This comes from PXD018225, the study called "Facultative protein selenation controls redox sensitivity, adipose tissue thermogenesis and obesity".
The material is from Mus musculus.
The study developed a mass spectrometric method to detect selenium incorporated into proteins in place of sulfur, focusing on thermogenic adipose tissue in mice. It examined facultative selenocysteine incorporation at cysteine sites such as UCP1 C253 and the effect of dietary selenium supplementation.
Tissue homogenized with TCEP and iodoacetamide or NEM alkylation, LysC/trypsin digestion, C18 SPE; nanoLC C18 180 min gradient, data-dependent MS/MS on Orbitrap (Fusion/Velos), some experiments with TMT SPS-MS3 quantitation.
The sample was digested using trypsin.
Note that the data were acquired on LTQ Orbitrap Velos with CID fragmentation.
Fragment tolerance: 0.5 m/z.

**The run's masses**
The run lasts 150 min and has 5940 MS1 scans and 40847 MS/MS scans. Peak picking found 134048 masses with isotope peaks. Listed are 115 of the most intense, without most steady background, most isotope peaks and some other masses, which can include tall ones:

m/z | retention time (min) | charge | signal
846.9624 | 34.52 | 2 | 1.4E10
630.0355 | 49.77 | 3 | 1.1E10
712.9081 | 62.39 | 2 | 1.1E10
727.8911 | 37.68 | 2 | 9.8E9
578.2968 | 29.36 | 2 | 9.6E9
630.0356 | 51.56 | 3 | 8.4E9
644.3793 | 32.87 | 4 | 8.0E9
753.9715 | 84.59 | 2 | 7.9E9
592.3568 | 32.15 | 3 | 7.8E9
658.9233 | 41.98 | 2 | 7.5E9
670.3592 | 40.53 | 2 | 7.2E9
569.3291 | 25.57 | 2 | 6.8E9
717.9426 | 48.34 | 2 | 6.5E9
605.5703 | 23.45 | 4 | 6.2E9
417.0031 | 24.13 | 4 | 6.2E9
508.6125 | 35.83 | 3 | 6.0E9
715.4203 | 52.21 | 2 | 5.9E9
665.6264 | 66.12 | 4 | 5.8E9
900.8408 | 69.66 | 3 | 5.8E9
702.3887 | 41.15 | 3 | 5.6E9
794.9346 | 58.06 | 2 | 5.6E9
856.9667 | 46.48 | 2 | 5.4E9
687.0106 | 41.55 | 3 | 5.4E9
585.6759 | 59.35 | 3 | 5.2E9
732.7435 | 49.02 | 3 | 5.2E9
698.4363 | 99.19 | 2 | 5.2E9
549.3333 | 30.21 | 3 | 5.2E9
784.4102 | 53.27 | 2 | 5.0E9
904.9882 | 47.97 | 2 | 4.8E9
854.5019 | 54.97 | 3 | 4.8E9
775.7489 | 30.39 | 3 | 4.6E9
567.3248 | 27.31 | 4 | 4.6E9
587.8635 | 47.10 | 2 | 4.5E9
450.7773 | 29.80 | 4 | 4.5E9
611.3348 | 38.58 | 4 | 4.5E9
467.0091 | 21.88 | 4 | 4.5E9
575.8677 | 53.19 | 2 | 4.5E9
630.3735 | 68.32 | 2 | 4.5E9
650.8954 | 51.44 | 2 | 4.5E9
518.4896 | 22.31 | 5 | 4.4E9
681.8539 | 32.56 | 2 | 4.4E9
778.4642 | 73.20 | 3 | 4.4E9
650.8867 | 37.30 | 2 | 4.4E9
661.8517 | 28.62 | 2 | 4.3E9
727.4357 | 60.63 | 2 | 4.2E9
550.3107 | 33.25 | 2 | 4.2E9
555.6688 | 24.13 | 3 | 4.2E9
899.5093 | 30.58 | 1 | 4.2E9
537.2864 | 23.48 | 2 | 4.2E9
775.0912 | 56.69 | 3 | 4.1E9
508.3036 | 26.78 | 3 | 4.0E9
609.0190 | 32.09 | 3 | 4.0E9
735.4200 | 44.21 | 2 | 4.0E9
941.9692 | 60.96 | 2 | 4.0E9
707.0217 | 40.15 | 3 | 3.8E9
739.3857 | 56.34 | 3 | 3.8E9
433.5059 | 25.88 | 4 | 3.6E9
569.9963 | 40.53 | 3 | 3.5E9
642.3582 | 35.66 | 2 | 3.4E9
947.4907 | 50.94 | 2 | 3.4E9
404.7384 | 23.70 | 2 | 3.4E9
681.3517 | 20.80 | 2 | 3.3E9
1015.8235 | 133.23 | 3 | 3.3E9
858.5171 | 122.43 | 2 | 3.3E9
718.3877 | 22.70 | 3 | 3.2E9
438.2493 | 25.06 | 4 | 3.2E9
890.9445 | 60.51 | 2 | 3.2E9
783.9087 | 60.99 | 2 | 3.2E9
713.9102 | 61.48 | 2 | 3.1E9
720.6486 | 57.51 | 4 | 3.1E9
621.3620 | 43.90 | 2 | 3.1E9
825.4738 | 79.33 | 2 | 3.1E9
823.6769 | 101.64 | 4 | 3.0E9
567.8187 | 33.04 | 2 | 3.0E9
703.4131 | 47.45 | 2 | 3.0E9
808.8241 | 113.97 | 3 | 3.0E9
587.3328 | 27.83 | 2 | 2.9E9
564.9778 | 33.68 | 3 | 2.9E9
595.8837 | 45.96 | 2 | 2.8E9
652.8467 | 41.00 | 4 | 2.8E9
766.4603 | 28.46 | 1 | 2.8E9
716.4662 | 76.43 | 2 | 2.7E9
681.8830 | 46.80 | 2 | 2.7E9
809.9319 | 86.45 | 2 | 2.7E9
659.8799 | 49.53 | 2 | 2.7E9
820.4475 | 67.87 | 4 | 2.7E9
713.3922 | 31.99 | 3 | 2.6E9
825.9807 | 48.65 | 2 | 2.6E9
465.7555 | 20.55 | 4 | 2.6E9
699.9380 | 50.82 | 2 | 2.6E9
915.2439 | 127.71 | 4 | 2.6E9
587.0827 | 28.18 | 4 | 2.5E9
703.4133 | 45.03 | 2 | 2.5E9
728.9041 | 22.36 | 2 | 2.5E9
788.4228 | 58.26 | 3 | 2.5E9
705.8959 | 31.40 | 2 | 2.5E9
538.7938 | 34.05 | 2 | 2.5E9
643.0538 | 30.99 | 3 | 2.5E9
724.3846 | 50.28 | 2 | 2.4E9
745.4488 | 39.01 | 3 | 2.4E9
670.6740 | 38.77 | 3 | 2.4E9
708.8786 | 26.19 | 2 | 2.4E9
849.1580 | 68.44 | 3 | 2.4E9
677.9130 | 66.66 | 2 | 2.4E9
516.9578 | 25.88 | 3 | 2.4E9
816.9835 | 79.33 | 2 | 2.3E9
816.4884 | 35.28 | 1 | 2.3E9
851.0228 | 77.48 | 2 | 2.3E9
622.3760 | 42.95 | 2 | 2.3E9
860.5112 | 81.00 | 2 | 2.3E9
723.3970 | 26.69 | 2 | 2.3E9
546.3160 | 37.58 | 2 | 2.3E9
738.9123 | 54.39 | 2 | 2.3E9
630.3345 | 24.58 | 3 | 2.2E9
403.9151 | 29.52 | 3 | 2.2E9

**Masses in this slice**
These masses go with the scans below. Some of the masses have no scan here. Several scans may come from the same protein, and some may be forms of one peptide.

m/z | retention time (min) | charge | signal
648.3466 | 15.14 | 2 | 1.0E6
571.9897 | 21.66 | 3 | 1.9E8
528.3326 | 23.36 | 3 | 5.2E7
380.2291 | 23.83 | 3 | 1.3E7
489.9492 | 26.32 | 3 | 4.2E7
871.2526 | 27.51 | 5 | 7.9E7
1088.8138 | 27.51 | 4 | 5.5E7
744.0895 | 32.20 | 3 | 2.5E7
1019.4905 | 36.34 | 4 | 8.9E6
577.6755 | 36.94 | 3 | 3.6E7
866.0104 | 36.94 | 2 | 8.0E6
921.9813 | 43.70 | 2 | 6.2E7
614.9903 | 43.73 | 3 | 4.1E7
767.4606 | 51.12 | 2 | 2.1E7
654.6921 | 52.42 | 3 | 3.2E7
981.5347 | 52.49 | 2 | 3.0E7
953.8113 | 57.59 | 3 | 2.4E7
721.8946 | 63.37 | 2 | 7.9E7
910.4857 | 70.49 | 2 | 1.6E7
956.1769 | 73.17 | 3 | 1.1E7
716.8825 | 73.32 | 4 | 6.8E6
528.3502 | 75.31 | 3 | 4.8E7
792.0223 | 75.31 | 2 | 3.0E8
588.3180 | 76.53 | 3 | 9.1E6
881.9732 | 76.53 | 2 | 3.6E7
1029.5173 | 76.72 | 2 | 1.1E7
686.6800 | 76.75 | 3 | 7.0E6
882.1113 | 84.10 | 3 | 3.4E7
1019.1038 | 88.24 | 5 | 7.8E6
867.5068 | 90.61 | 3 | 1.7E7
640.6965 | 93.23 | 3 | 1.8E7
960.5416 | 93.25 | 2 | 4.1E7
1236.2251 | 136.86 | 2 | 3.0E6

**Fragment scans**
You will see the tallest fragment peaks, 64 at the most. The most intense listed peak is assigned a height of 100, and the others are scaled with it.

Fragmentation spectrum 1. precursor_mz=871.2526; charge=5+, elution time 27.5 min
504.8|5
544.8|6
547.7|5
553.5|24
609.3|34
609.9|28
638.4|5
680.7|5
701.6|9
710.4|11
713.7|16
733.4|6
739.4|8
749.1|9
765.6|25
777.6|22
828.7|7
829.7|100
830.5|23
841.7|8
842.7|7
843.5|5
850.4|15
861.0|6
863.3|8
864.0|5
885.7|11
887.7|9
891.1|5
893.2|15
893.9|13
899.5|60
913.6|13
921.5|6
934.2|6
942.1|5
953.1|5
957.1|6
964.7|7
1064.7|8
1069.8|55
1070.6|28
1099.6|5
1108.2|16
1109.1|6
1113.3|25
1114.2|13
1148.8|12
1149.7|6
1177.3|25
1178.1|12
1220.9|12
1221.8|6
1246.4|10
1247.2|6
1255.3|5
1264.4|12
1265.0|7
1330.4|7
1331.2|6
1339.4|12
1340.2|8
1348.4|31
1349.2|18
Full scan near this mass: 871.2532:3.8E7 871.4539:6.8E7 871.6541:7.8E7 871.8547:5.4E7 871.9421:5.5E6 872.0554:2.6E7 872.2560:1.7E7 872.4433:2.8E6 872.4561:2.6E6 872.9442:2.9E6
Hits:
- [TMT6plex]-K[TMT6plex]ANSTQEPSQQPASSGASPLSASEGPESPGSSRPSVAGLR	fairly high
Source protein: PDZ and LIM domain protein 5 (Pdlim5, Q8CI51)
Annotation: 829.7 is b11++; 899.5 is y29+++; 1069.8 is y22++; 609.3 is b7++; 1348.4 is y29++; 1113.3 is y23++; 765.6 is b10++; 1177.3 is y25++; 777.6 is y16++; 1108.2 is b18++; 713.7 is y22+++; 913.6 is b13++; 1264.4 is y27++; 1220.9 is y26++; 1148.8 is y24++; 1339.4 is y29-H2O++; 885.7 is y18++; 749.1 is y15++; 701.6 is b9++; 1064.7 is b17++; 964.7 is y20++; 957.1 is b14++; 544.8 is b6++

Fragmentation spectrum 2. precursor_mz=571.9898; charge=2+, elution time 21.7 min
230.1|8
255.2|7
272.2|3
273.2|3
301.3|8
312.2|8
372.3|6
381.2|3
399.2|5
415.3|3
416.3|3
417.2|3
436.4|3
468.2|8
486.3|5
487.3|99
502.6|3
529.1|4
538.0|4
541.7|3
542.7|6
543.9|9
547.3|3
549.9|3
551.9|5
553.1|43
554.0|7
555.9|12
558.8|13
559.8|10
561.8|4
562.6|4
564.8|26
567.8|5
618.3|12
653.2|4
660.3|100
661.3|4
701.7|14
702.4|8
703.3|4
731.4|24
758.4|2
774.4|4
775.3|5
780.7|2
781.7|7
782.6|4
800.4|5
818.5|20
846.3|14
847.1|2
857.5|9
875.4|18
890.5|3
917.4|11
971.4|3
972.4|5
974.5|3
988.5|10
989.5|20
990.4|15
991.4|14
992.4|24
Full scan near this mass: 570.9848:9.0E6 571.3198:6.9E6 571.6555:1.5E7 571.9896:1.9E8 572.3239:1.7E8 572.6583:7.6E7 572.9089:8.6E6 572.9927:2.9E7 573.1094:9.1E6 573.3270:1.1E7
Hits: unassigned

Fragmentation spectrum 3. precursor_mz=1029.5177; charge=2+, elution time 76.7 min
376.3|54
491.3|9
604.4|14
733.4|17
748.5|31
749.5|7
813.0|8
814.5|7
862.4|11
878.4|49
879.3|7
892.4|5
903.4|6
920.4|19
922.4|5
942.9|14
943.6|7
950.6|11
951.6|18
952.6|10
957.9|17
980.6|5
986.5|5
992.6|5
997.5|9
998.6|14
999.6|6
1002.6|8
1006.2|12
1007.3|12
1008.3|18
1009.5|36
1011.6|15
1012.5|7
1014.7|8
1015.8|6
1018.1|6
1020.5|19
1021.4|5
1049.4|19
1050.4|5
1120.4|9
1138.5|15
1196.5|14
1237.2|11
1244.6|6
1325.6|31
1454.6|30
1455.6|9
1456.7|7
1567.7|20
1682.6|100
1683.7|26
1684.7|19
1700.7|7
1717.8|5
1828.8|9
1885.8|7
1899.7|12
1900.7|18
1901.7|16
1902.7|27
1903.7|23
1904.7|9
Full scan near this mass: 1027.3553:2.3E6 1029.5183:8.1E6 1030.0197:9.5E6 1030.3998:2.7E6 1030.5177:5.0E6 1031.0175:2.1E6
Hits:
- [Acetyl]-MEMEK[TMT6plex]EFEEIDK[TMT6plex]	high
Source protein: Tyrosine-protein phosphatase non-receptor type 1 (Ptpn1, P35821)
Annotation: 1682.6 is b11; 376.3 is y1; 878.4 is y10++; 1009.5 is y6; 748.5 is y8++; 1325.6 is b8; 1454.6 is b9; 1683.7 is b11 isotope; 1567.7 is b10; 1020.5 is prec-H2O++; 1049.4 is b6; 920.4 is b5; 733.4 is y4; 1138.5 is y7; 604.4 is y3; 942.9 is y11++; 1196.5 is b7; 862.4 is y5; 491.3 is y2; 1455.6 is b9 isotope; 813.0 is y9++; 903.4 is b5-NH3; 892.4 is a5; 1050.4 is b6 isotope; 992.6 is y6-NH3

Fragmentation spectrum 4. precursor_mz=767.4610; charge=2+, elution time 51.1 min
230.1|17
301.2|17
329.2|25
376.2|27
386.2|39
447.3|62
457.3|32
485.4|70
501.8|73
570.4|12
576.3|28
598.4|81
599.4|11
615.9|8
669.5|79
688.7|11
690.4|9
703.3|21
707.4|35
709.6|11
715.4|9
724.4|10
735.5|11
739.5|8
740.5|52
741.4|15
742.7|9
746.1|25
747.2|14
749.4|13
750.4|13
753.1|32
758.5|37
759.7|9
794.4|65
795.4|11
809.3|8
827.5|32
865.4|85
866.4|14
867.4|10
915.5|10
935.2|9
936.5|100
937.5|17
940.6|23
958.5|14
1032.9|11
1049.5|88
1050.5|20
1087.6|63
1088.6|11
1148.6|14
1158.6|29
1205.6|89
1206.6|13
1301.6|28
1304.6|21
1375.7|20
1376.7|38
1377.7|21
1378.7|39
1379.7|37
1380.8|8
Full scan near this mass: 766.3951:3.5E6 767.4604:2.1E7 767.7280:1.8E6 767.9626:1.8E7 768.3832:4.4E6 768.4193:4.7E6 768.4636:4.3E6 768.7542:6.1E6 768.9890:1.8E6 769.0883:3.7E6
Hits:
- [TMT6plex]-VGVLAASMEAK[TMT6plex]	high
Source protein: LIM domain and actin-binding protein 1 (Lima1, Q9ERG0)
Annotation: 936.5 is y7; 1205.6 is y10; 1049.5 is y8; 865.4 is y6; 598.4 is b4; 669.5 is b5; 485.4 is b3; 794.4 is y5; 1087.6 is b9; 447.3 is y2; 740.5 is b6; 386.2 is b2; 758.5 is prec-H2O++; 707.4 is y4; 827.5 is b7; 457.3 is a3; 1158.6 is b10; 576.3 is y3; 376.2 is y1; 329.2 is b1; 940.6 is b8-H2O; 1050.5 is y8 isotope; 301.2 is a1; 937.5 is y7 isotope; 741.4 is b6 isotope; 866.4 is y6 isotope; 1148.6 is y9; 958.5 is b8; 1206.6 is y10 isotope; 570.4 is a4; 795.4 is y5 isotope; 599.4 is b4 isotope; 1088.6 is b9 isotope; 690.4 is y4-NH3; 809.3 is b7-H2O

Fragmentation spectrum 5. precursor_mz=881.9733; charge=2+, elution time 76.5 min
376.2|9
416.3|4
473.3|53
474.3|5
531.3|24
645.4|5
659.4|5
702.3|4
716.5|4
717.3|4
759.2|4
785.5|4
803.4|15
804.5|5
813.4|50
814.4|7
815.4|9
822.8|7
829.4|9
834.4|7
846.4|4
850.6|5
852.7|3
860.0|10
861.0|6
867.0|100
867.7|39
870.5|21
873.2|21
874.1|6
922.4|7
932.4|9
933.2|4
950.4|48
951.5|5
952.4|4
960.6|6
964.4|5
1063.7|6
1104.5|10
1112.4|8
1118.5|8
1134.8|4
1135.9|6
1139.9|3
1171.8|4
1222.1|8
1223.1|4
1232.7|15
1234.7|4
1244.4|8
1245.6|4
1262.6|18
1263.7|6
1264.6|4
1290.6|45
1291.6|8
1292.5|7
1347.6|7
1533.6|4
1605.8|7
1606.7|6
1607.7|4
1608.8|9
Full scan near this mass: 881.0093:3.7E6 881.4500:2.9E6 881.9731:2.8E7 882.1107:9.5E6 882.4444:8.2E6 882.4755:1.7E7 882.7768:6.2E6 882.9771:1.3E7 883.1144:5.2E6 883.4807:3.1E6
Hits:
- [TMT6plex]-WDNGTFPGWPK[TMT6plex]	high
Source protein: Splicing factor 3A subunit 3 (Sf3a3, Q9D554)
Annotation: 473.3 is y2; 813.4 is y5; 950.4 is b6; 1290.6 is b9; 531.3 is b2 or y7++; 873.2 is prec-H2O++; 1262.6 is a9; 1232.7 is y9; 803.4 is b5; 1104.5 is b8; 932.4 is b6-H2O; 376.2 is y1; 1291.6 is b9 isotope; 1118.5 is y8; 814.4 is y5 isotope; 922.4 is a6; 1347.6 is y10; 960.6 is y6; 804.5 is b5 isotope; 951.5 is b6 isotope; 659.4 is y3; 474.3 is y2 isotope; 933.2 is b6-H2O isotope; 702.3 is b4; 716.5 is y4; 416.3 is b1; 785.5 is b5-H2O

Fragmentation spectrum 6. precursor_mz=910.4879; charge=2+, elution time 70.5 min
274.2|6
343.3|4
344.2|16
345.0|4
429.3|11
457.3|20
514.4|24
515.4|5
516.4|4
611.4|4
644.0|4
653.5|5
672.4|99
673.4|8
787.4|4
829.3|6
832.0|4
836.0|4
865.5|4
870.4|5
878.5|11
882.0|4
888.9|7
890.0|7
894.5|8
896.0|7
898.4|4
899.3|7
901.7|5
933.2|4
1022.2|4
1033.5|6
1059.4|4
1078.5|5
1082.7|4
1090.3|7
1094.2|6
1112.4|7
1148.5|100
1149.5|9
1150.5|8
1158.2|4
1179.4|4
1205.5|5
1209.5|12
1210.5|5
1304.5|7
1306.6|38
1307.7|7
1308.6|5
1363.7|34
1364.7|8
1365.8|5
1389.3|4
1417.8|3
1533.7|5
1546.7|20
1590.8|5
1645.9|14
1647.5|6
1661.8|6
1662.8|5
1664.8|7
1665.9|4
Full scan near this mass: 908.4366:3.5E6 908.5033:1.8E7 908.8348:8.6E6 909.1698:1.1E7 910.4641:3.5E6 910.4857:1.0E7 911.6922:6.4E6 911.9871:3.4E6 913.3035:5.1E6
Hits:
- [TMT6plex]-GGIGPPPC[Nethylmaleimide]DGVLEVR	high
Source protein: RalA-binding protein 1 (Ralbp1, Q62172)
Annotation: 1148.5 is b9; 672.4 is y6; 1306.6 is y11; 1363.7 is y12; 514.4 is b4; 1546.7 is b13; 457.3 is b3; 344.2 is b2; 1645.9 is b14; 1209.5 is y10; 429.3 is a3; 1149.5 is b9 isotope; 673.4 is y6 isotope; 1364.7 is y12 isotope; 1304.5 is b11; 1307.7 is y11 isotope; 1112.4 is y9; 1033.5 is b8; 274.2 is y2; 1210.5 is y10 isotope; 1533.7 is y14; 1205.5 is b10; 515.4 is b4 isotope; 611.4 is b5; 1417.8 is b12

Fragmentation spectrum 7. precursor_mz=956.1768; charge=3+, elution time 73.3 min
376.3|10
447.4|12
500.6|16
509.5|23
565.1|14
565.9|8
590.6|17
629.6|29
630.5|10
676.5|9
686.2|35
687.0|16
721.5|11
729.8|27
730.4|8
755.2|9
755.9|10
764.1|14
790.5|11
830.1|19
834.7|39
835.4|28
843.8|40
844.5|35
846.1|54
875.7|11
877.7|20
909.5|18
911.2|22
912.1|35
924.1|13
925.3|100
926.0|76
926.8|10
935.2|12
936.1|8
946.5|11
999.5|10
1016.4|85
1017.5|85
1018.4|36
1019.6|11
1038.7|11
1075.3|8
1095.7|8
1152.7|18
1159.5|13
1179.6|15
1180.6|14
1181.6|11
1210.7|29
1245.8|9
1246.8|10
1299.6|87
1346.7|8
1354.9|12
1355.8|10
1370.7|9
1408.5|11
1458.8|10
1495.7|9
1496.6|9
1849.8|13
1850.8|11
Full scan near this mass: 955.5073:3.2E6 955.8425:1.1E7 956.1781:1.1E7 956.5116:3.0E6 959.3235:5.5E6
Hits:
- [TMT6plex]-AK[TMT6plex]EVLEEISC[Nethylmaleimide]YPEN[Deamidated]NDAK[TMT6plex] with an M+1 precursor	low
- [TMT6plex]-AK[TMT6plex]EVLEEISC[Nethylmaleimide]YPENNDAK[TMT6plex] with an M+2 precursor	low
Either deamidation, or the instrument picked a heavier isotope.
Source protein: Peripheral plasma membrane protein CASK (Cask, O70589)
Annotation under the best match: 925.3 is b11++; 843.8 is b10++; 834.7 is b10-H2O++; 686.2 is b8++; 629.6 is b7++; 729.8 is b9++; 509.5 is y7++; 1152.7 is b15++; 500.6 is b5++; 565.1 is b6++; 1849.8 is y13-NH3; 447.4 is y2; 1850.8 is y13-NH3 isotope; 1408.5 is y9; 999.5 is y7-H2O or b5; 376.3 is y1; 1495.7 is y10; 1496.6 is y10 isotope; 676.5 is y4; 1370.7 is b8; 1245.8 is b17++; 1095.7 is b14++ or y16-H2O++

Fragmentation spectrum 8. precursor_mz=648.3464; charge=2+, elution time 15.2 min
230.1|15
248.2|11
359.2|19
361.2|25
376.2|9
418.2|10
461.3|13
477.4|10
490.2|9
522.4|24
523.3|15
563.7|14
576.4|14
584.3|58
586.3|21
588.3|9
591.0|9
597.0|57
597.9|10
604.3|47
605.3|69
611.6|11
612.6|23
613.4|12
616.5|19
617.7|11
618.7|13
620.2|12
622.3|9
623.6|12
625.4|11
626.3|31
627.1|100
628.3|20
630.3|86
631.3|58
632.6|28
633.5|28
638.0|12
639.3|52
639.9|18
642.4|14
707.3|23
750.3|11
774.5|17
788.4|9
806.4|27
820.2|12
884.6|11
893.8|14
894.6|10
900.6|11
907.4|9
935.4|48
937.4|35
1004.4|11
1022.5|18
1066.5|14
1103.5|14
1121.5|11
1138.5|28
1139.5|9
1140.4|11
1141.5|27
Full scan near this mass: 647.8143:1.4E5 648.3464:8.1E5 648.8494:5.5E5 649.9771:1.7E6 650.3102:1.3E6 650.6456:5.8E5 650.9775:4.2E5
Hits:
- [TMT6plex]-EYGQVESVR	high
Source protein: RNA-binding protein 34 (Rbm34, Q8C5L7)
Annotation: 639.3 is prec-H2O++; 935.4 is b6; 937.4 is y8; 806.4 is b5; 361.2 is y3; 707.3 is b4; 359.2 is b1; 1022.5 is b7; 774.5 is y7; 1103.5 is b8-H2O; 1121.5 is b8; 1004.4 is b7-H2O; 490.2 is y4; 788.4 is b5-H2O; 907.4 is a6

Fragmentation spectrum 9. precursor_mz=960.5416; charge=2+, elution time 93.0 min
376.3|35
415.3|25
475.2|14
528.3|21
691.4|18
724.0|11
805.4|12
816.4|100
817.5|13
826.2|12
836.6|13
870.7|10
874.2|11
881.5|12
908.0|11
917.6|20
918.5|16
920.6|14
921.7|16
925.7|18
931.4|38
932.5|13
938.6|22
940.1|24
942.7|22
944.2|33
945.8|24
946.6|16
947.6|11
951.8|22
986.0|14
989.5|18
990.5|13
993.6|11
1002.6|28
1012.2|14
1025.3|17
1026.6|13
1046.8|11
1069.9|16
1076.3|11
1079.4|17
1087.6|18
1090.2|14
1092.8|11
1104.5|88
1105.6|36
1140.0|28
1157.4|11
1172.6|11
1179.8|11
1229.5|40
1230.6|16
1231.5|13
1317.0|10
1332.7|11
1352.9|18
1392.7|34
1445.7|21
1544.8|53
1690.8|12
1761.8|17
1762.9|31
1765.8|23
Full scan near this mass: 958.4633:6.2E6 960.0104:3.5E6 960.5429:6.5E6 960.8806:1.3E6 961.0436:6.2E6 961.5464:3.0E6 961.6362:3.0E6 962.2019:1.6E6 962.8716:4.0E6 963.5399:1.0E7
Hits:
- [TMT6plex]-GQLYGGLADC[Nethylmaleimide]LVK[TMT6plex]	high
Source protein: Solute carrier family 25 member 34 (Slc25a34, A2ADF7)
Annotation: 816.4 is y4; 1104.5 is b9; 1544.8 is b12; 1229.5 is y9; 931.4 is y5; 1105.6 is b9 isotope; 376.3 is y1; 1392.7 is y10; 1002.6 is y6; 415.3 is b2; 951.8 is prec-H2O++; 1445.7 is b11; 528.3 is b3; 989.5 is b8; 691.4 is b4; 1087.6 is b9-NH3; 1230.6 is y9 isotope; 475.2 is y2; 990.5 is b8 isotope; 932.5 is y5 isotope; 817.5 is y4 isotope; 805.4 is b6; 1332.7 is b10; 1172.6 is y8

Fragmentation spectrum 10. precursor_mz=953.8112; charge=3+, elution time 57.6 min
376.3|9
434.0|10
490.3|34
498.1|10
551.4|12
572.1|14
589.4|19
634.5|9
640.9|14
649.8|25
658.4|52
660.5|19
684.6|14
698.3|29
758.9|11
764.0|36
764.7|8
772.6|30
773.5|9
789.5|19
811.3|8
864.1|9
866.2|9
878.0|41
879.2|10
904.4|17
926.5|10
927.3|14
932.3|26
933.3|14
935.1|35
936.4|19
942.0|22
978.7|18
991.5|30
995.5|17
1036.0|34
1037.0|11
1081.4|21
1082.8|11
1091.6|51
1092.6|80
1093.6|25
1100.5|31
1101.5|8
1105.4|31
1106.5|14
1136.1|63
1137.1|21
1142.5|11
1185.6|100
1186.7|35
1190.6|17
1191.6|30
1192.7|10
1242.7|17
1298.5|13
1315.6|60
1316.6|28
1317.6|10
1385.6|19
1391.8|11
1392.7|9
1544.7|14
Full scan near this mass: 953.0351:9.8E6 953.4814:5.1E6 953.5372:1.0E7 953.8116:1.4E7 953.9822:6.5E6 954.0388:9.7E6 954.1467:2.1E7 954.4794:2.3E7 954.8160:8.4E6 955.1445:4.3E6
Hits:
- [TMT6plex]-AHIM[Oxidation]PAEFSSC[Nethylmaleimide]PLNSDEAVNK[TMT6plex]	high
Source protein: Ester hydrolase C11orf54 homolog (Q91V76)
Annotation: 1185.6 is b19++; 1136.1 is b18++; 1315.6 is y10; 658.4 is y10++; 1091.6 is b17-H2O++; 878.0 is b13++; 935.1 is b14++; 1036.0 is b16++; 490.3 is y2; 1100.5 is b17++; 1105.4 is y8; 772.6 is y11++ or b11++; 991.5 is y7; 698.3 is b4; 1081.4 is y17++; 660.5 is y4; 589.4 is y3; 789.5 is y5; 978.7 is b15++; 995.5 is b7; 904.4 is y6; 1242.7 is b20++; 1106.5 is y8 isotope; 1544.7 is b11; 551.4 is b3; 1142.5 is b8; 434.0 is b6++; 376.3 is y1

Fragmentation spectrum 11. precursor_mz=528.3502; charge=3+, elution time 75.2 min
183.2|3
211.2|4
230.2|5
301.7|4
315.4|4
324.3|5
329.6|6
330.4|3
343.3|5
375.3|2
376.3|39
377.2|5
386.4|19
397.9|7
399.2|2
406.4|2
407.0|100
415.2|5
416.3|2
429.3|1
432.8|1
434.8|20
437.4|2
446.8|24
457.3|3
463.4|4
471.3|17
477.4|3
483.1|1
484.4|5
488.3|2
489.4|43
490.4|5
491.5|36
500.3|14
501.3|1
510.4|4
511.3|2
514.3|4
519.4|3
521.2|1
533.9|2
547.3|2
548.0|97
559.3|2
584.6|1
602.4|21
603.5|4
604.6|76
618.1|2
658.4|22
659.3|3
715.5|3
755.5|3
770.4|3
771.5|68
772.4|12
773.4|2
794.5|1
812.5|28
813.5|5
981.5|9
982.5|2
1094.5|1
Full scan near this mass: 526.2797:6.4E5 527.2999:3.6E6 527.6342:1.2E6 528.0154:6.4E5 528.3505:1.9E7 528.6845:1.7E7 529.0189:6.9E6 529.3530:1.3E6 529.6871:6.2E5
Hits:
- [TMT6plex]-QSNVLPIIIK[TMT6plex]	high
Source protein: Translation initiation factor IF-2, mitochondrial (Mtif2, Q91YJ5)
Annotation: 407.0 is y5++; 548.0 is b8++; 604.6 is b9++; 771.5 is b5; 489.4 is y2; 376.3 is y1; 491.5 is b7++; 812.5 is y5; 658.4 is b4; 602.4 is y3; 434.8 is b6++; 386.4 is b5++; 471.3 is y2-H2O; 772.4 is b5 isotope; 981.5 is b7; 377.2 is y1 isotope; 490.4 is y2 isotope; 813.5 is y5 isotope; 603.5 is y3 isotope; 463.4 is y6++; 715.5 is y4; 659.3 is b4 isotope; 982.5 is b7 isotope; 559.3 is b3

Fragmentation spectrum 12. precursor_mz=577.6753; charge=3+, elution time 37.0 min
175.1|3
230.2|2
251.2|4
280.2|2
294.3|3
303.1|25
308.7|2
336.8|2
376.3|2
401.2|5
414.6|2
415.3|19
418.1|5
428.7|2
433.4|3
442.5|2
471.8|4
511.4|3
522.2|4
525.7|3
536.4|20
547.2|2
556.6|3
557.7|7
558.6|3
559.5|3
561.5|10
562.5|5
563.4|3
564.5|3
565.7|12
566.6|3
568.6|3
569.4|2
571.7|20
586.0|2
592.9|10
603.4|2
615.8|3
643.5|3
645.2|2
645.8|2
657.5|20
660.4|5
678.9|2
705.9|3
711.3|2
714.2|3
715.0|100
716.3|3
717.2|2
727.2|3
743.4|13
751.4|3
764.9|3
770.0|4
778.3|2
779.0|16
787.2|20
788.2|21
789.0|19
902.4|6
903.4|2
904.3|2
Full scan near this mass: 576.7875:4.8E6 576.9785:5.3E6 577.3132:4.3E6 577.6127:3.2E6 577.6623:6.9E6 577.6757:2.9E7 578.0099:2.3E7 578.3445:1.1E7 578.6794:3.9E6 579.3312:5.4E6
Hits:
- [TMT6plex]-K[TMT6plex]LELELEDGAR	high
Source protein: ATP synthase subunit C lysine N-methyltransferase (Atpsckmt, Q9D1Z3)
Annotation: 715.0 is b8++; 303.1 is y3; 536.4 is b5++; 571.7 is prec-H2O+++; 657.5 is b7++; 415.3 is b3++; 779.0 is b10++; 743.4 is b9++; 592.9 is b6++; 902.4 is y8; 418.1 is y4; 660.4 is y6; 471.8 is b4++; 175.1 is y1; 559.5 is a1; 547.2 is y5; 903.4 is y8 isotope

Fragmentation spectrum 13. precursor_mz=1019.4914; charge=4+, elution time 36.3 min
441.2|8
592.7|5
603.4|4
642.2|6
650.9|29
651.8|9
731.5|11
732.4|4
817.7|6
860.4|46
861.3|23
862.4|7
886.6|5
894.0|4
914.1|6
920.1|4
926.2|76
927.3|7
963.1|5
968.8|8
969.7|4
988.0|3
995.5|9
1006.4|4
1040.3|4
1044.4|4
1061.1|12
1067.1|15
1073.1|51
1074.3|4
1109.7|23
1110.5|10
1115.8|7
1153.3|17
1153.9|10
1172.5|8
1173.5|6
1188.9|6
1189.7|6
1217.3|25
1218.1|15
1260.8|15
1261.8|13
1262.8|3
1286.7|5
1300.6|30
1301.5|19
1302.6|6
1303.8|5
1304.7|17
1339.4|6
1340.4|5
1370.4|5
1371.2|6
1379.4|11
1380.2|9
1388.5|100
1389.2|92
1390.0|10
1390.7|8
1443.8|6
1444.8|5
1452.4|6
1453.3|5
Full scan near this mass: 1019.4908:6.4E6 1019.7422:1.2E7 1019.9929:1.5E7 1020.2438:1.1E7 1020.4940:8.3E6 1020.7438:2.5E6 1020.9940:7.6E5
Hits: none found

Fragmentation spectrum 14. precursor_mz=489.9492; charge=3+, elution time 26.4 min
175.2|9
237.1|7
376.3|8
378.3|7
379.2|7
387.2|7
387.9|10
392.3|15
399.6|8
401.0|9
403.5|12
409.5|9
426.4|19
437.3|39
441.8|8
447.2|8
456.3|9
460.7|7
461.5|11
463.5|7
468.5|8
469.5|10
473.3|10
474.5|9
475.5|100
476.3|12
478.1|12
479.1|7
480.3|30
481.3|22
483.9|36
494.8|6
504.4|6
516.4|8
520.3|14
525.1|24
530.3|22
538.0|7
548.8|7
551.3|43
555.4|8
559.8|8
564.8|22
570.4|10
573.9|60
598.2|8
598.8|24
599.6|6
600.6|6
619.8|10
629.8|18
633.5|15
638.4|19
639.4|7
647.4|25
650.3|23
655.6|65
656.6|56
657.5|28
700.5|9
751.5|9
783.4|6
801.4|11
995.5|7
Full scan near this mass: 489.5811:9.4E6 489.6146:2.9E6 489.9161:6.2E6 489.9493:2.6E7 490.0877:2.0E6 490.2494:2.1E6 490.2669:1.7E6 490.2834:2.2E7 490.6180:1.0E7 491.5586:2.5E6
Hits:
- [TMT6plex]-SRPFTVAASFR	high
Source protein: LIM domain and actin-binding protein 1 (Lima1, Q9ERG0)
Annotation: 573.9 is b9++; 551.3 is y5; 483.9 is prec-H2O+++; 480.3 is y4; 647.4 is b10++; 650.3 is y6; 564.8 is b9-H2O++; 530.3 is b8++; 638.4 is b10-H2O++; 392.3 is y3-NH3; 473.3 is b2; 570.4 is b3; 456.3 is b2-NH3; 700.5 is b4-NH3; 175.2 is y1; 401.0 is b5-H2O++; 751.5 is y7; 376.3 is y7++; 995.5 is y9; 237.1 is b2++; 494.8 is b7++

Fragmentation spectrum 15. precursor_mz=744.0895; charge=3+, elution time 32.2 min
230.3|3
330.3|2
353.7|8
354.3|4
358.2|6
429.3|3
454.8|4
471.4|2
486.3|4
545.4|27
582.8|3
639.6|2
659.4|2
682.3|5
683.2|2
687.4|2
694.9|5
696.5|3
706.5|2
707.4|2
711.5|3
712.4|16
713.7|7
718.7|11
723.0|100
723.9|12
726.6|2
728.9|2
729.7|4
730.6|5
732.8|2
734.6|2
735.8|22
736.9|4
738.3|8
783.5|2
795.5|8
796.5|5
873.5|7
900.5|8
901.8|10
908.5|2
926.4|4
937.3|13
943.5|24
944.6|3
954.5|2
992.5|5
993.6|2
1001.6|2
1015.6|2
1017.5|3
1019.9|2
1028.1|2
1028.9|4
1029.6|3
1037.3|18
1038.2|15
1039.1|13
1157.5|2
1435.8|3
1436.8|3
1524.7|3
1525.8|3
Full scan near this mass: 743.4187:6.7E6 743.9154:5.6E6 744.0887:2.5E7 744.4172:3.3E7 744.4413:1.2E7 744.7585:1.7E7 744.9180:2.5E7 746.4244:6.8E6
Hits:
- [TMT6plex]-QAGPVLPTSLESDSSK[TMT6plex]R	high
Source protein: ATP synthase subunit C lysine N-methyltransferase (Atpsckmt, Q9D1Z3)
Annotation: 1037.3 is y7; 937.3 is y16++; 718.7 is y11++; 901.8 is y15++; 738.3 is prec-H2O+++; 353.7 is y4++; 795.5 is b6; 358.2 is b1; 682.3 is b5; 454.8 is y6++; 486.3 is b3; 1436.8 is y11 isotope; 429.3 is b2; 1435.8 is y11; 1525.8 is b13 isotope; 696.5 is b12-H2O++; 1524.7 is b13; 706.5 is y4; 908.5 is y6; 683.2 is b5 isotope

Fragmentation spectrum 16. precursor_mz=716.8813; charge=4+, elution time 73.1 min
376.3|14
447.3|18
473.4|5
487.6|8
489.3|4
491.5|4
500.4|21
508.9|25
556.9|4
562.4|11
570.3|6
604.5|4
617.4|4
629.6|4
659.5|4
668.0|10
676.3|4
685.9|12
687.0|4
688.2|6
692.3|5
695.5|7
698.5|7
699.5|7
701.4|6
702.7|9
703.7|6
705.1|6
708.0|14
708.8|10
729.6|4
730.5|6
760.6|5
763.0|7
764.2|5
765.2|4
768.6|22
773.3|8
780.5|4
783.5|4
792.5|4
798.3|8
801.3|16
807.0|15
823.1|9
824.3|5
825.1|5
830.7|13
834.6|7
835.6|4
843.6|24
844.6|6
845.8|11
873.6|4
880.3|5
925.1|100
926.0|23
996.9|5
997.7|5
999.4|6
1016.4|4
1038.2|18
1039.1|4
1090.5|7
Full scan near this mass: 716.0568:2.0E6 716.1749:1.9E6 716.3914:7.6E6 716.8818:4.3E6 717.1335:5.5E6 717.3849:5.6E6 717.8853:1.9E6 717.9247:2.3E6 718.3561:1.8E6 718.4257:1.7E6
Hits:
- [TMT6plex]-AK[TMT6plex]EVLEEISC[Nethylmaleimide]YPENNDAK[TMT6plex]	high
Source protein: Peripheral plasma membrane protein CASK (Cask, O70589)
Annotation: 925.1 is b11++; 508.9 is y7++; 843.6 is b10++; 500.4 is b5++; 447.3 is y2; 1038.2 is b13++; 376.3 is y1; 685.9 is b8++; 562.4 is y3; 676.3 is y4; 1016.4 is y7; 729.6 is b9++

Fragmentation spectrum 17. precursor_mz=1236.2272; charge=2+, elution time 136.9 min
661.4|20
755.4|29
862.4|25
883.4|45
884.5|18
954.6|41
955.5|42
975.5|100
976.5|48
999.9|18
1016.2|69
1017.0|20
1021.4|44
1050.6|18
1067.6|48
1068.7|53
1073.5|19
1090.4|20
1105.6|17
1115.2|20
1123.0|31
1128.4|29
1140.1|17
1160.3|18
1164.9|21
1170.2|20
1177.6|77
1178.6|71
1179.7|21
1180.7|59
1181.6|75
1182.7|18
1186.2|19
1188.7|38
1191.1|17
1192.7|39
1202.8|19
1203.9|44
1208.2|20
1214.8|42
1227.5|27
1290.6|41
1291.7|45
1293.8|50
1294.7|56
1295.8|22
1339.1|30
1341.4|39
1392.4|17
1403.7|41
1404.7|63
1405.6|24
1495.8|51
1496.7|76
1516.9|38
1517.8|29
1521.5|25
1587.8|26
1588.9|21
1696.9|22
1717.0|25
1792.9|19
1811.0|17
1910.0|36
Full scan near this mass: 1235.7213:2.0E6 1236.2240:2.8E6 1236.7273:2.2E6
Hits:
- [TMT6plex]-LQNGLQALLISDLSNVEGK[TMT6plex] with an M+1 precursor	fairly high
- [TMT6plex]-LQNGLQ[Deamidated]ALLISDLSNVEGK[TMT6plex]	very low
Either deamidation, or the instrument picked a heavier isotope.
Source protein: Nardilysin (Nrdc, Q8BHG1)
Annotation under the best match: 975.5 is y7; 1177.6 is y9; 1178.6 is y9 isotope; 1180.7 is b9; 1495.8 is b12; 1293.8 is b10; 976.5 is y7 isotope; 1067.6 is b8; 883.4 is b6; 1403.7 is y11; 954.6 is b7; 1290.6 is y10; 1516.9 is y12; 755.4 is b5; 1517.8 is y12 isotope; 1587.8 is y13; 862.4 is y6; 1588.9 is y13 isotope; 661.4 is y4; 1090.4 is y8; 1073.5 is y8-NH3; 1792.9 is b15-NH3; 1050.6 is b8-NH3; 884.5 is b6 isotope; 1811.0 is y15-H2O

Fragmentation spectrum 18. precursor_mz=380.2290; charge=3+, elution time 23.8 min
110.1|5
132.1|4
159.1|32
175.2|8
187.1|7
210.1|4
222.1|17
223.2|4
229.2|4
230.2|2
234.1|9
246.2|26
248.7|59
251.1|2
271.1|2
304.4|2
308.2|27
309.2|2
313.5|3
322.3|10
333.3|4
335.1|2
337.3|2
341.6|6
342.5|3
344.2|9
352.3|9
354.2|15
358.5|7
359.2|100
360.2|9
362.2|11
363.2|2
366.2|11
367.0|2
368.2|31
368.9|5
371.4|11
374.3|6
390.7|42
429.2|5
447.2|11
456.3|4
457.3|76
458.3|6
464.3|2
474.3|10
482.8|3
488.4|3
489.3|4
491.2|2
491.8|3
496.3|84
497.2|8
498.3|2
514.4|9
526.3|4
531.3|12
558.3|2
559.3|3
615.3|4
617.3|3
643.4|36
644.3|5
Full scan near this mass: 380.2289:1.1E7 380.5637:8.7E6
Hits:
- [TMT6plex]-NLWHIAR	high
Source protein: Interleukin-17 receptor C (Il17rc, Q8K4C2)
Annotation: 359.2 is y3; 496.3 is y4; 457.3 is b2; 248.7 is y4++; 390.7 is b4++; 643.4 is b3; 159.1 is imm. W; 246.2 is y2; 447.2 is b5++; 360.2 is y3 isotope; 344.2 is b1; 175.2 is y1; 497.2 is y4 isotope; 458.3 is b2 isotope; 644.3 is b3 isotope; 110.1 is imm. H; 482.8 is b6++

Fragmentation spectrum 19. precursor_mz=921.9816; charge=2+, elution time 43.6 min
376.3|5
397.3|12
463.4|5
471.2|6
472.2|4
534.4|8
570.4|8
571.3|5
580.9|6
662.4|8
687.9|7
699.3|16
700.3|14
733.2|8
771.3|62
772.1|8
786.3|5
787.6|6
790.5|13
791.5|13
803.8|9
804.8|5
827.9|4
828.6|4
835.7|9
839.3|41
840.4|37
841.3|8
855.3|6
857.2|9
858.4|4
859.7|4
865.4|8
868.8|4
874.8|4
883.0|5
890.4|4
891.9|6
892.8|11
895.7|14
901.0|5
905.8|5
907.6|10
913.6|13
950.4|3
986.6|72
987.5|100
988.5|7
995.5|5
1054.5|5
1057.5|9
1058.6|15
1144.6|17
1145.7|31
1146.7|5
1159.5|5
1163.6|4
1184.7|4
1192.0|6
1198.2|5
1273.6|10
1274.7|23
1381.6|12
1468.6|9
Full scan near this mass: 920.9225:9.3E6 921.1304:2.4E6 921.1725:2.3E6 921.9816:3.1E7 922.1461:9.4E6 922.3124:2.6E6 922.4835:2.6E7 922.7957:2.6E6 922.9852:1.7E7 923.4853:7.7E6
Hits:
- [Acetyl]-MEPAVESAPVGAQASK[TMT6plex]	high
Source protein: Isoform 2 of Hormone-sensitive lipase (Lipe, P54310-2) (or a close relative)
Annotation: 986.6 is y8; 771.3 is y14++; 839.3 is b8-H2O; 1144.6 is y10; 699.3 is b6; 790.5 is y6; 1273.6 is y11; 835.7 is y15++; 857.2 is b8; 1057.5 is y9; 570.4 is b5; 662.4 is y4; 534.4 is y3; 471.2 is b4; 463.4 is y2; 786.3 is b7; 376.3 is y1; 1163.6 is b12-H2O; 858.4 is b8 isotope

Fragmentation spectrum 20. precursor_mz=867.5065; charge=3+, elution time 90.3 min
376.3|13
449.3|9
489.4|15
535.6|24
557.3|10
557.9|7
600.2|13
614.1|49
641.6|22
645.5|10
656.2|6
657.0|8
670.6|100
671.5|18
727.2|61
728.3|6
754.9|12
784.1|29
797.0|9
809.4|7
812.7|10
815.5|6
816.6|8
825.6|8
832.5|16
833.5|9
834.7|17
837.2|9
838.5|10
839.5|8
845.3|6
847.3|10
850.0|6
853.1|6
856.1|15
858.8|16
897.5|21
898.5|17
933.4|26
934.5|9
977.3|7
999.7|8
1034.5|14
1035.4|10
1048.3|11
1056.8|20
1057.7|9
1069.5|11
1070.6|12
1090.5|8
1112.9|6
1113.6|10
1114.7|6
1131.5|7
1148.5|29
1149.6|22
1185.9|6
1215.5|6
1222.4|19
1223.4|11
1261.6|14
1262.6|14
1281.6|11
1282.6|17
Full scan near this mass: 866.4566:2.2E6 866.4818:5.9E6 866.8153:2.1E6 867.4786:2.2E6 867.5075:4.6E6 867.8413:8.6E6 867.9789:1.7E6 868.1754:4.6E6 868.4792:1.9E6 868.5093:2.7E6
Hits:
- [TMT6plex]-DLK[TMT6plex]PSNLLINTTC[Nethylmaleimide]DLK[TMT6plex]	medium
- [TMT6plex]-DLK[TMT6plex]PSNLLLNTTC[Nethylmaleimide]DLK[TMT6plex]	very low
These differ only by I and L, which have the same mass.
Source protein: Mitogen-activated protein kinase 3 (Mapk3, Q63844) (or a close relative)
Annotation under the best match: 670.6 is b8++; 727.2 is b9++; 614.1 is b7++; 1148.5 is y7; 784.1 is b10++; 933.4 is y5; 1149.6 is y7 isotope; 1056.8 is b14++; 834.7 is b11++; 832.5 is y4; 489.4 is y2; 1261.6 is y8; 1034.5 is y6; 376.3 is y1; 1035.4 is y6 isotope; 557.3 is b6++; 1113.6 is b6; 934.5 is y5 isotope; 833.5 is y4 isotope; 825.6 is b11-H2O++; 1131.5 is y7-NH3; 1114.7 is b6 isotope; 815.5 is b3

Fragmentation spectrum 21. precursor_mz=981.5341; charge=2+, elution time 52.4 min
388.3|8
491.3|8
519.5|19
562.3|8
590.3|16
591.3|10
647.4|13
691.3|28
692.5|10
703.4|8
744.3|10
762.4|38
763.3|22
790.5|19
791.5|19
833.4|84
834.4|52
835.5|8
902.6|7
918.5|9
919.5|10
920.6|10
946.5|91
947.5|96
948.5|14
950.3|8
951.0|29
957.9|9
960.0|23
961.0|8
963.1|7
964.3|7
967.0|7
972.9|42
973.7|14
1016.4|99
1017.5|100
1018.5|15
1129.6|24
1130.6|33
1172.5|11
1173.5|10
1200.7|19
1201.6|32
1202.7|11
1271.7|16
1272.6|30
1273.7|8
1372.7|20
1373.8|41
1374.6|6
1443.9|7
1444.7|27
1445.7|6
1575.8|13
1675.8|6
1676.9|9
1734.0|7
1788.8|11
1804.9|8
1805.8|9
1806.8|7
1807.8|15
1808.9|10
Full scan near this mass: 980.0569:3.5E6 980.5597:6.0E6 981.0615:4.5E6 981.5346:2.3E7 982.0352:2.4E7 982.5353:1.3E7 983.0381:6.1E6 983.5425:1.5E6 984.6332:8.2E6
Hits:
- [TMT6plex]-GTMATAALPESGSSLALR	high
Source protein: Transmembrane protein 242 (Tmem242, Q8VCR3)
Annotation: 1016.4 is y10; 946.5 is b8; 833.4 is b7; 834.4 is b7 isotope; 972.9 is prec-H2O++; 762.4 is b6; 691.3 is b5; 1129.6 is y11; 763.3 is b6 isotope; 1372.7 is y14; 790.5 is y8; 1200.7 is y12; 1271.7 is y13; 590.3 is b4; 1575.8 is a15; 1172.5 is b10; 1173.5 is b10 isotope; 692.5 is b5 isotope; 919.5 is y9; 744.3 is b6-H2O; 918.5 is a8; 562.3 is a4; 703.4 is y7; 388.3 is b2; 491.3 is a3; 1443.9 is y15; 902.6 is y9-NH3; 1675.8 is y17

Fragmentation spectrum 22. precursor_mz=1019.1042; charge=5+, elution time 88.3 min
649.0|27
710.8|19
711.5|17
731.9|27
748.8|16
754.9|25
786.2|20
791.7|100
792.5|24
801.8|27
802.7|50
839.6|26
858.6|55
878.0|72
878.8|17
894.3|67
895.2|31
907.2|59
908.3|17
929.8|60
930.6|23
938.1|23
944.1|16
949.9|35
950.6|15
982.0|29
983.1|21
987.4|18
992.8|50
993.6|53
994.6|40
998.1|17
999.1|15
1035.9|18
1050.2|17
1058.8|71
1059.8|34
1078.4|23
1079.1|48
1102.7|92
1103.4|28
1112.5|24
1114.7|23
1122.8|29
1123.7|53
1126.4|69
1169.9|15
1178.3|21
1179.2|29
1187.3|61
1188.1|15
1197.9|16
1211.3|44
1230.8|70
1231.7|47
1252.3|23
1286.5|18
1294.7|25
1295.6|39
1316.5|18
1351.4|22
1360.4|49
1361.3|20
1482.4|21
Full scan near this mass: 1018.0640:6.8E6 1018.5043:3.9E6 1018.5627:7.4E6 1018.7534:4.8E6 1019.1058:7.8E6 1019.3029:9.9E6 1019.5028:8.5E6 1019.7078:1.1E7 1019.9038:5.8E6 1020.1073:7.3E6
Hits:
- [TMT6plex]-QREEQLVSFDSHEEWNQMQSQEEEAAITEQDLELIK[TMT6plex]ER with an M+1 precursor	very low
- [TMT6plex]-Q[Deamidated]REEQLVSFDSHEEWNQMQSQEEEAAITEQDLELIK[TMT6plex]ER	very low
- [TMT6plex]-QR[Deamidated]EEQLVSFDSHEEWNQMQSQEEEAAITEQDLELIK[TMT6plex]ER	very low
- [TMT6plex]-QREEQ[Deamidated]LVSFDSHEEWNQMQSQEEEAAITEQDLELIK[TMT6plex]ER	very low
Source protein: Syntaxin-12 (Stx12, Q9ER00), if the peptide is right
Annotation under the best match: 878.0 is b19+++; 1058.8 is y16++; 1230.8 is y19++; 894.3 is y13++; 929.8 is y14++; 907.2 is y21+++ or b20+++; 858.6 is y12++; 992.8 is b22+++; 1360.4 is y21++; 949.9 is y22+++ or b21+++; 1122.8 is b16++; 1294.7 is y20++; 1112.5 is b7; 1252.3 is b18++; 1316.5 is b19++

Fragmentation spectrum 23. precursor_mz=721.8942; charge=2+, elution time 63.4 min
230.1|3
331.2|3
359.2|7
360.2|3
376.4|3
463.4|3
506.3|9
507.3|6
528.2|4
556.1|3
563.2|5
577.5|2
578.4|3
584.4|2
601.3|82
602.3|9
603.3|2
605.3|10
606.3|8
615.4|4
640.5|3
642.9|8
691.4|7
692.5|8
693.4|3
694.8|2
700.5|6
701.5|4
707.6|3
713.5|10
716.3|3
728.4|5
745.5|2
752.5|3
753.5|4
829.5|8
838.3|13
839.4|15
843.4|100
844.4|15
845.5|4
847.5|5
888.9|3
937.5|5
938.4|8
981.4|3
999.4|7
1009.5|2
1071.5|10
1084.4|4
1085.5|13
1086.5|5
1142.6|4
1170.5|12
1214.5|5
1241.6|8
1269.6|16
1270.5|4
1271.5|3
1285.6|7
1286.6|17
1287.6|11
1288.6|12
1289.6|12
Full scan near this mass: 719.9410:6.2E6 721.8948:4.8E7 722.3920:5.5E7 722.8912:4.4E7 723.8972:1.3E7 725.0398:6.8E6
Hits:
- [TMT6plex]-EFVFC[Nethylmaleimide]SK[TMT6plex]	fairly high
Source protein: Large ribosomal subunit protein bL35m (Mrpl35, Q9CQL6)
Annotation: 838.3 is y4; 605.3 is b3; 506.3 is b2; 691.4 is y3; 937.5 is y5; 1084.4 is y6; 752.5 is b4; 463.4 is y2; 331.2 is a1; 376.4 is y1; 577.5 is a3

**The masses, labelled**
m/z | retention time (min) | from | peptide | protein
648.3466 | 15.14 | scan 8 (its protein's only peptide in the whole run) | [TMT6plex]-EYGQVESVR | Rbm34 (rests on one peptide)
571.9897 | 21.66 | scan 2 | not assigned | -
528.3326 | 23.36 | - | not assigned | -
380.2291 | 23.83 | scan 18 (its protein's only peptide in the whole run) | [TMT6plex]-NLWHIAR | Il17rc (rests on one peptide)
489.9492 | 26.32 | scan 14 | [TMT6plex]-SRPFTVAASFR | Lima1
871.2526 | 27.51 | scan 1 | [TMT6plex]-K[TMT6plex]ANSTQEPSQQPASSGASPLSASEGPESPGSSRPSVAGLR | Pdlim5
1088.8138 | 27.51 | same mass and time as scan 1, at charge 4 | [TMT6plex]-K[TMT6plex]ANSTQEPSQQPASSGASPLSASEGPESPGSSRPSVAGLR | Pdlim5
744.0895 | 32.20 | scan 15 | [TMT6plex]-QAGPVLPTSLESDSSK[TMT6plex]R | Atpsckmt
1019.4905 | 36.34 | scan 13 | not assigned | -
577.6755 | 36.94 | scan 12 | [TMT6plex]-K[TMT6plex]LELELEDGAR | Atpsckmt
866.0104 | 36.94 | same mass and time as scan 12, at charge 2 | [TMT6plex]-K[TMT6plex]LELELEDGAR | Atpsckmt
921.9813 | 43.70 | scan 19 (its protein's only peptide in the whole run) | [Acetyl]-MEPAVESAPVGAQASK[TMT6plex] | Lipe (or a close relative) (rests on one peptide)
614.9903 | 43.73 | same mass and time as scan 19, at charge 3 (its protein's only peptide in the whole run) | [Acetyl]-MEPAVESAPVGAQASK[TMT6plex] | Lipe (or a close relative) (rests on one peptide)
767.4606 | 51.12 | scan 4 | [TMT6plex]-VGVLAASMEAK[TMT6plex] | Lima1
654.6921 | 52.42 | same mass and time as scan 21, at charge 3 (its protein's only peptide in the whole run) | [TMT6plex]-GTMATAALPESGSSLALR | Tmem242 (rests on one peptide)
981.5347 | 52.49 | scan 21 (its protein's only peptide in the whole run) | [TMT6plex]-GTMATAALPESGSSLALR | Tmem242 (rests on one peptide)
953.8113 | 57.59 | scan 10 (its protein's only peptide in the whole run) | [TMT6plex]-AHIM[Oxidation]PAEFSSC[Nethylmaleimide]PLNSDEAVNK[TMT6plex] | Ester hydrolase C11orf54 homolog (Q91V76) (rests on one peptide)
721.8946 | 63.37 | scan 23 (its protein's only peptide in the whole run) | [TMT6plex]-EFVFC[Nethylmaleimide]SK[TMT6plex] | Mrpl35 (rests on one peptide)
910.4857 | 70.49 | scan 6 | [TMT6plex]-GGIGPPPC[Nethylmaleimide]DGVLEVR | Ralbp1
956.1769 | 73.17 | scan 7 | [TMT6plex]-AK[TMT6plex]EVLEEISC[Nethylmaleimide]YPEN[Deamidated]NDAK[TMT6plex] with an M+1 precursor (uncertain) | Cask
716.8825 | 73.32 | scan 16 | [TMT6plex]-AK[TMT6plex]EVLEEISC[Nethylmaleimide]YPENNDAK[TMT6plex] | Cask
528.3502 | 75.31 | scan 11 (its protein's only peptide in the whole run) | [TMT6plex]-QSNVLPIIIK[TMT6plex] | Mtif2 (rests on one peptide)
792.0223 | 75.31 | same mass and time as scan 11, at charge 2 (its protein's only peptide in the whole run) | [TMT6plex]-QSNVLPIIIK[TMT6plex] | Mtif2 (rests on one peptide)
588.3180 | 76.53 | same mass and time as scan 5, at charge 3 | [TMT6plex]-WDNGTFPGWPK[TMT6plex] | Sf3a3
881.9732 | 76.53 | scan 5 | [TMT6plex]-WDNGTFPGWPK[TMT6plex] | Sf3a3
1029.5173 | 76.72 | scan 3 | [Acetyl]-MEMEK[TMT6plex]EFEEIDK[TMT6plex] | Ptpn1
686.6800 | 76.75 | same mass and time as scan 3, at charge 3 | [Acetyl]-MEMEK[TMT6plex]EFEEIDK[TMT6plex] | Ptpn1
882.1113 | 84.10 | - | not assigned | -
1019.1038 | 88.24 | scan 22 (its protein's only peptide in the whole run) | [TMT6plex]-QREEQLVSFDSHEEWNQMQSQEEEAAITEQDLELIK[TMT6plex]ER with an M+1 precursor (only a guess) | Stx12, if the peptide is right (rests on one peptide)
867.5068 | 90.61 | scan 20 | [TMT6plex]-DLK[TMT6plex]PSNLLINTTC[Nethylmaleimide]DLK[TMT6plex] (I or L uncertain) | Mapk3 (or a close relative)
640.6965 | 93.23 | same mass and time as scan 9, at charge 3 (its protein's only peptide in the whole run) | [TMT6plex]-GQLYGGLADC[Nethylmaleimide]LVK[TMT6plex] | Slc25a34 (rests on one peptide)
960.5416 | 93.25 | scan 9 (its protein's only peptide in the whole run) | [TMT6plex]-GQLYGGLADC[Nethylmaleimide]LVK[TMT6plex] | Slc25a34 (rests on one peptide)
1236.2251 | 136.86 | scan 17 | [TMT6plex]-LQNGLQALLISDLSNVEGK[TMT6plex] with an M+1 precursor | Nrdc

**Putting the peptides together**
- Scans 4 and 14: 2 peptides of LIM domain and actin-binding protein 1 (Lima1, Q9ERG0). These scans cover residues 499-509 and 586-596 of its 753 residues.
- Scans 12 and 15: 2 peptides of ATP synthase subunit C lysine N-methyltransferase (Atpsckmt, Q9D1Z3). These scans cover residues 12-28 and 167-177 of its 247 residues.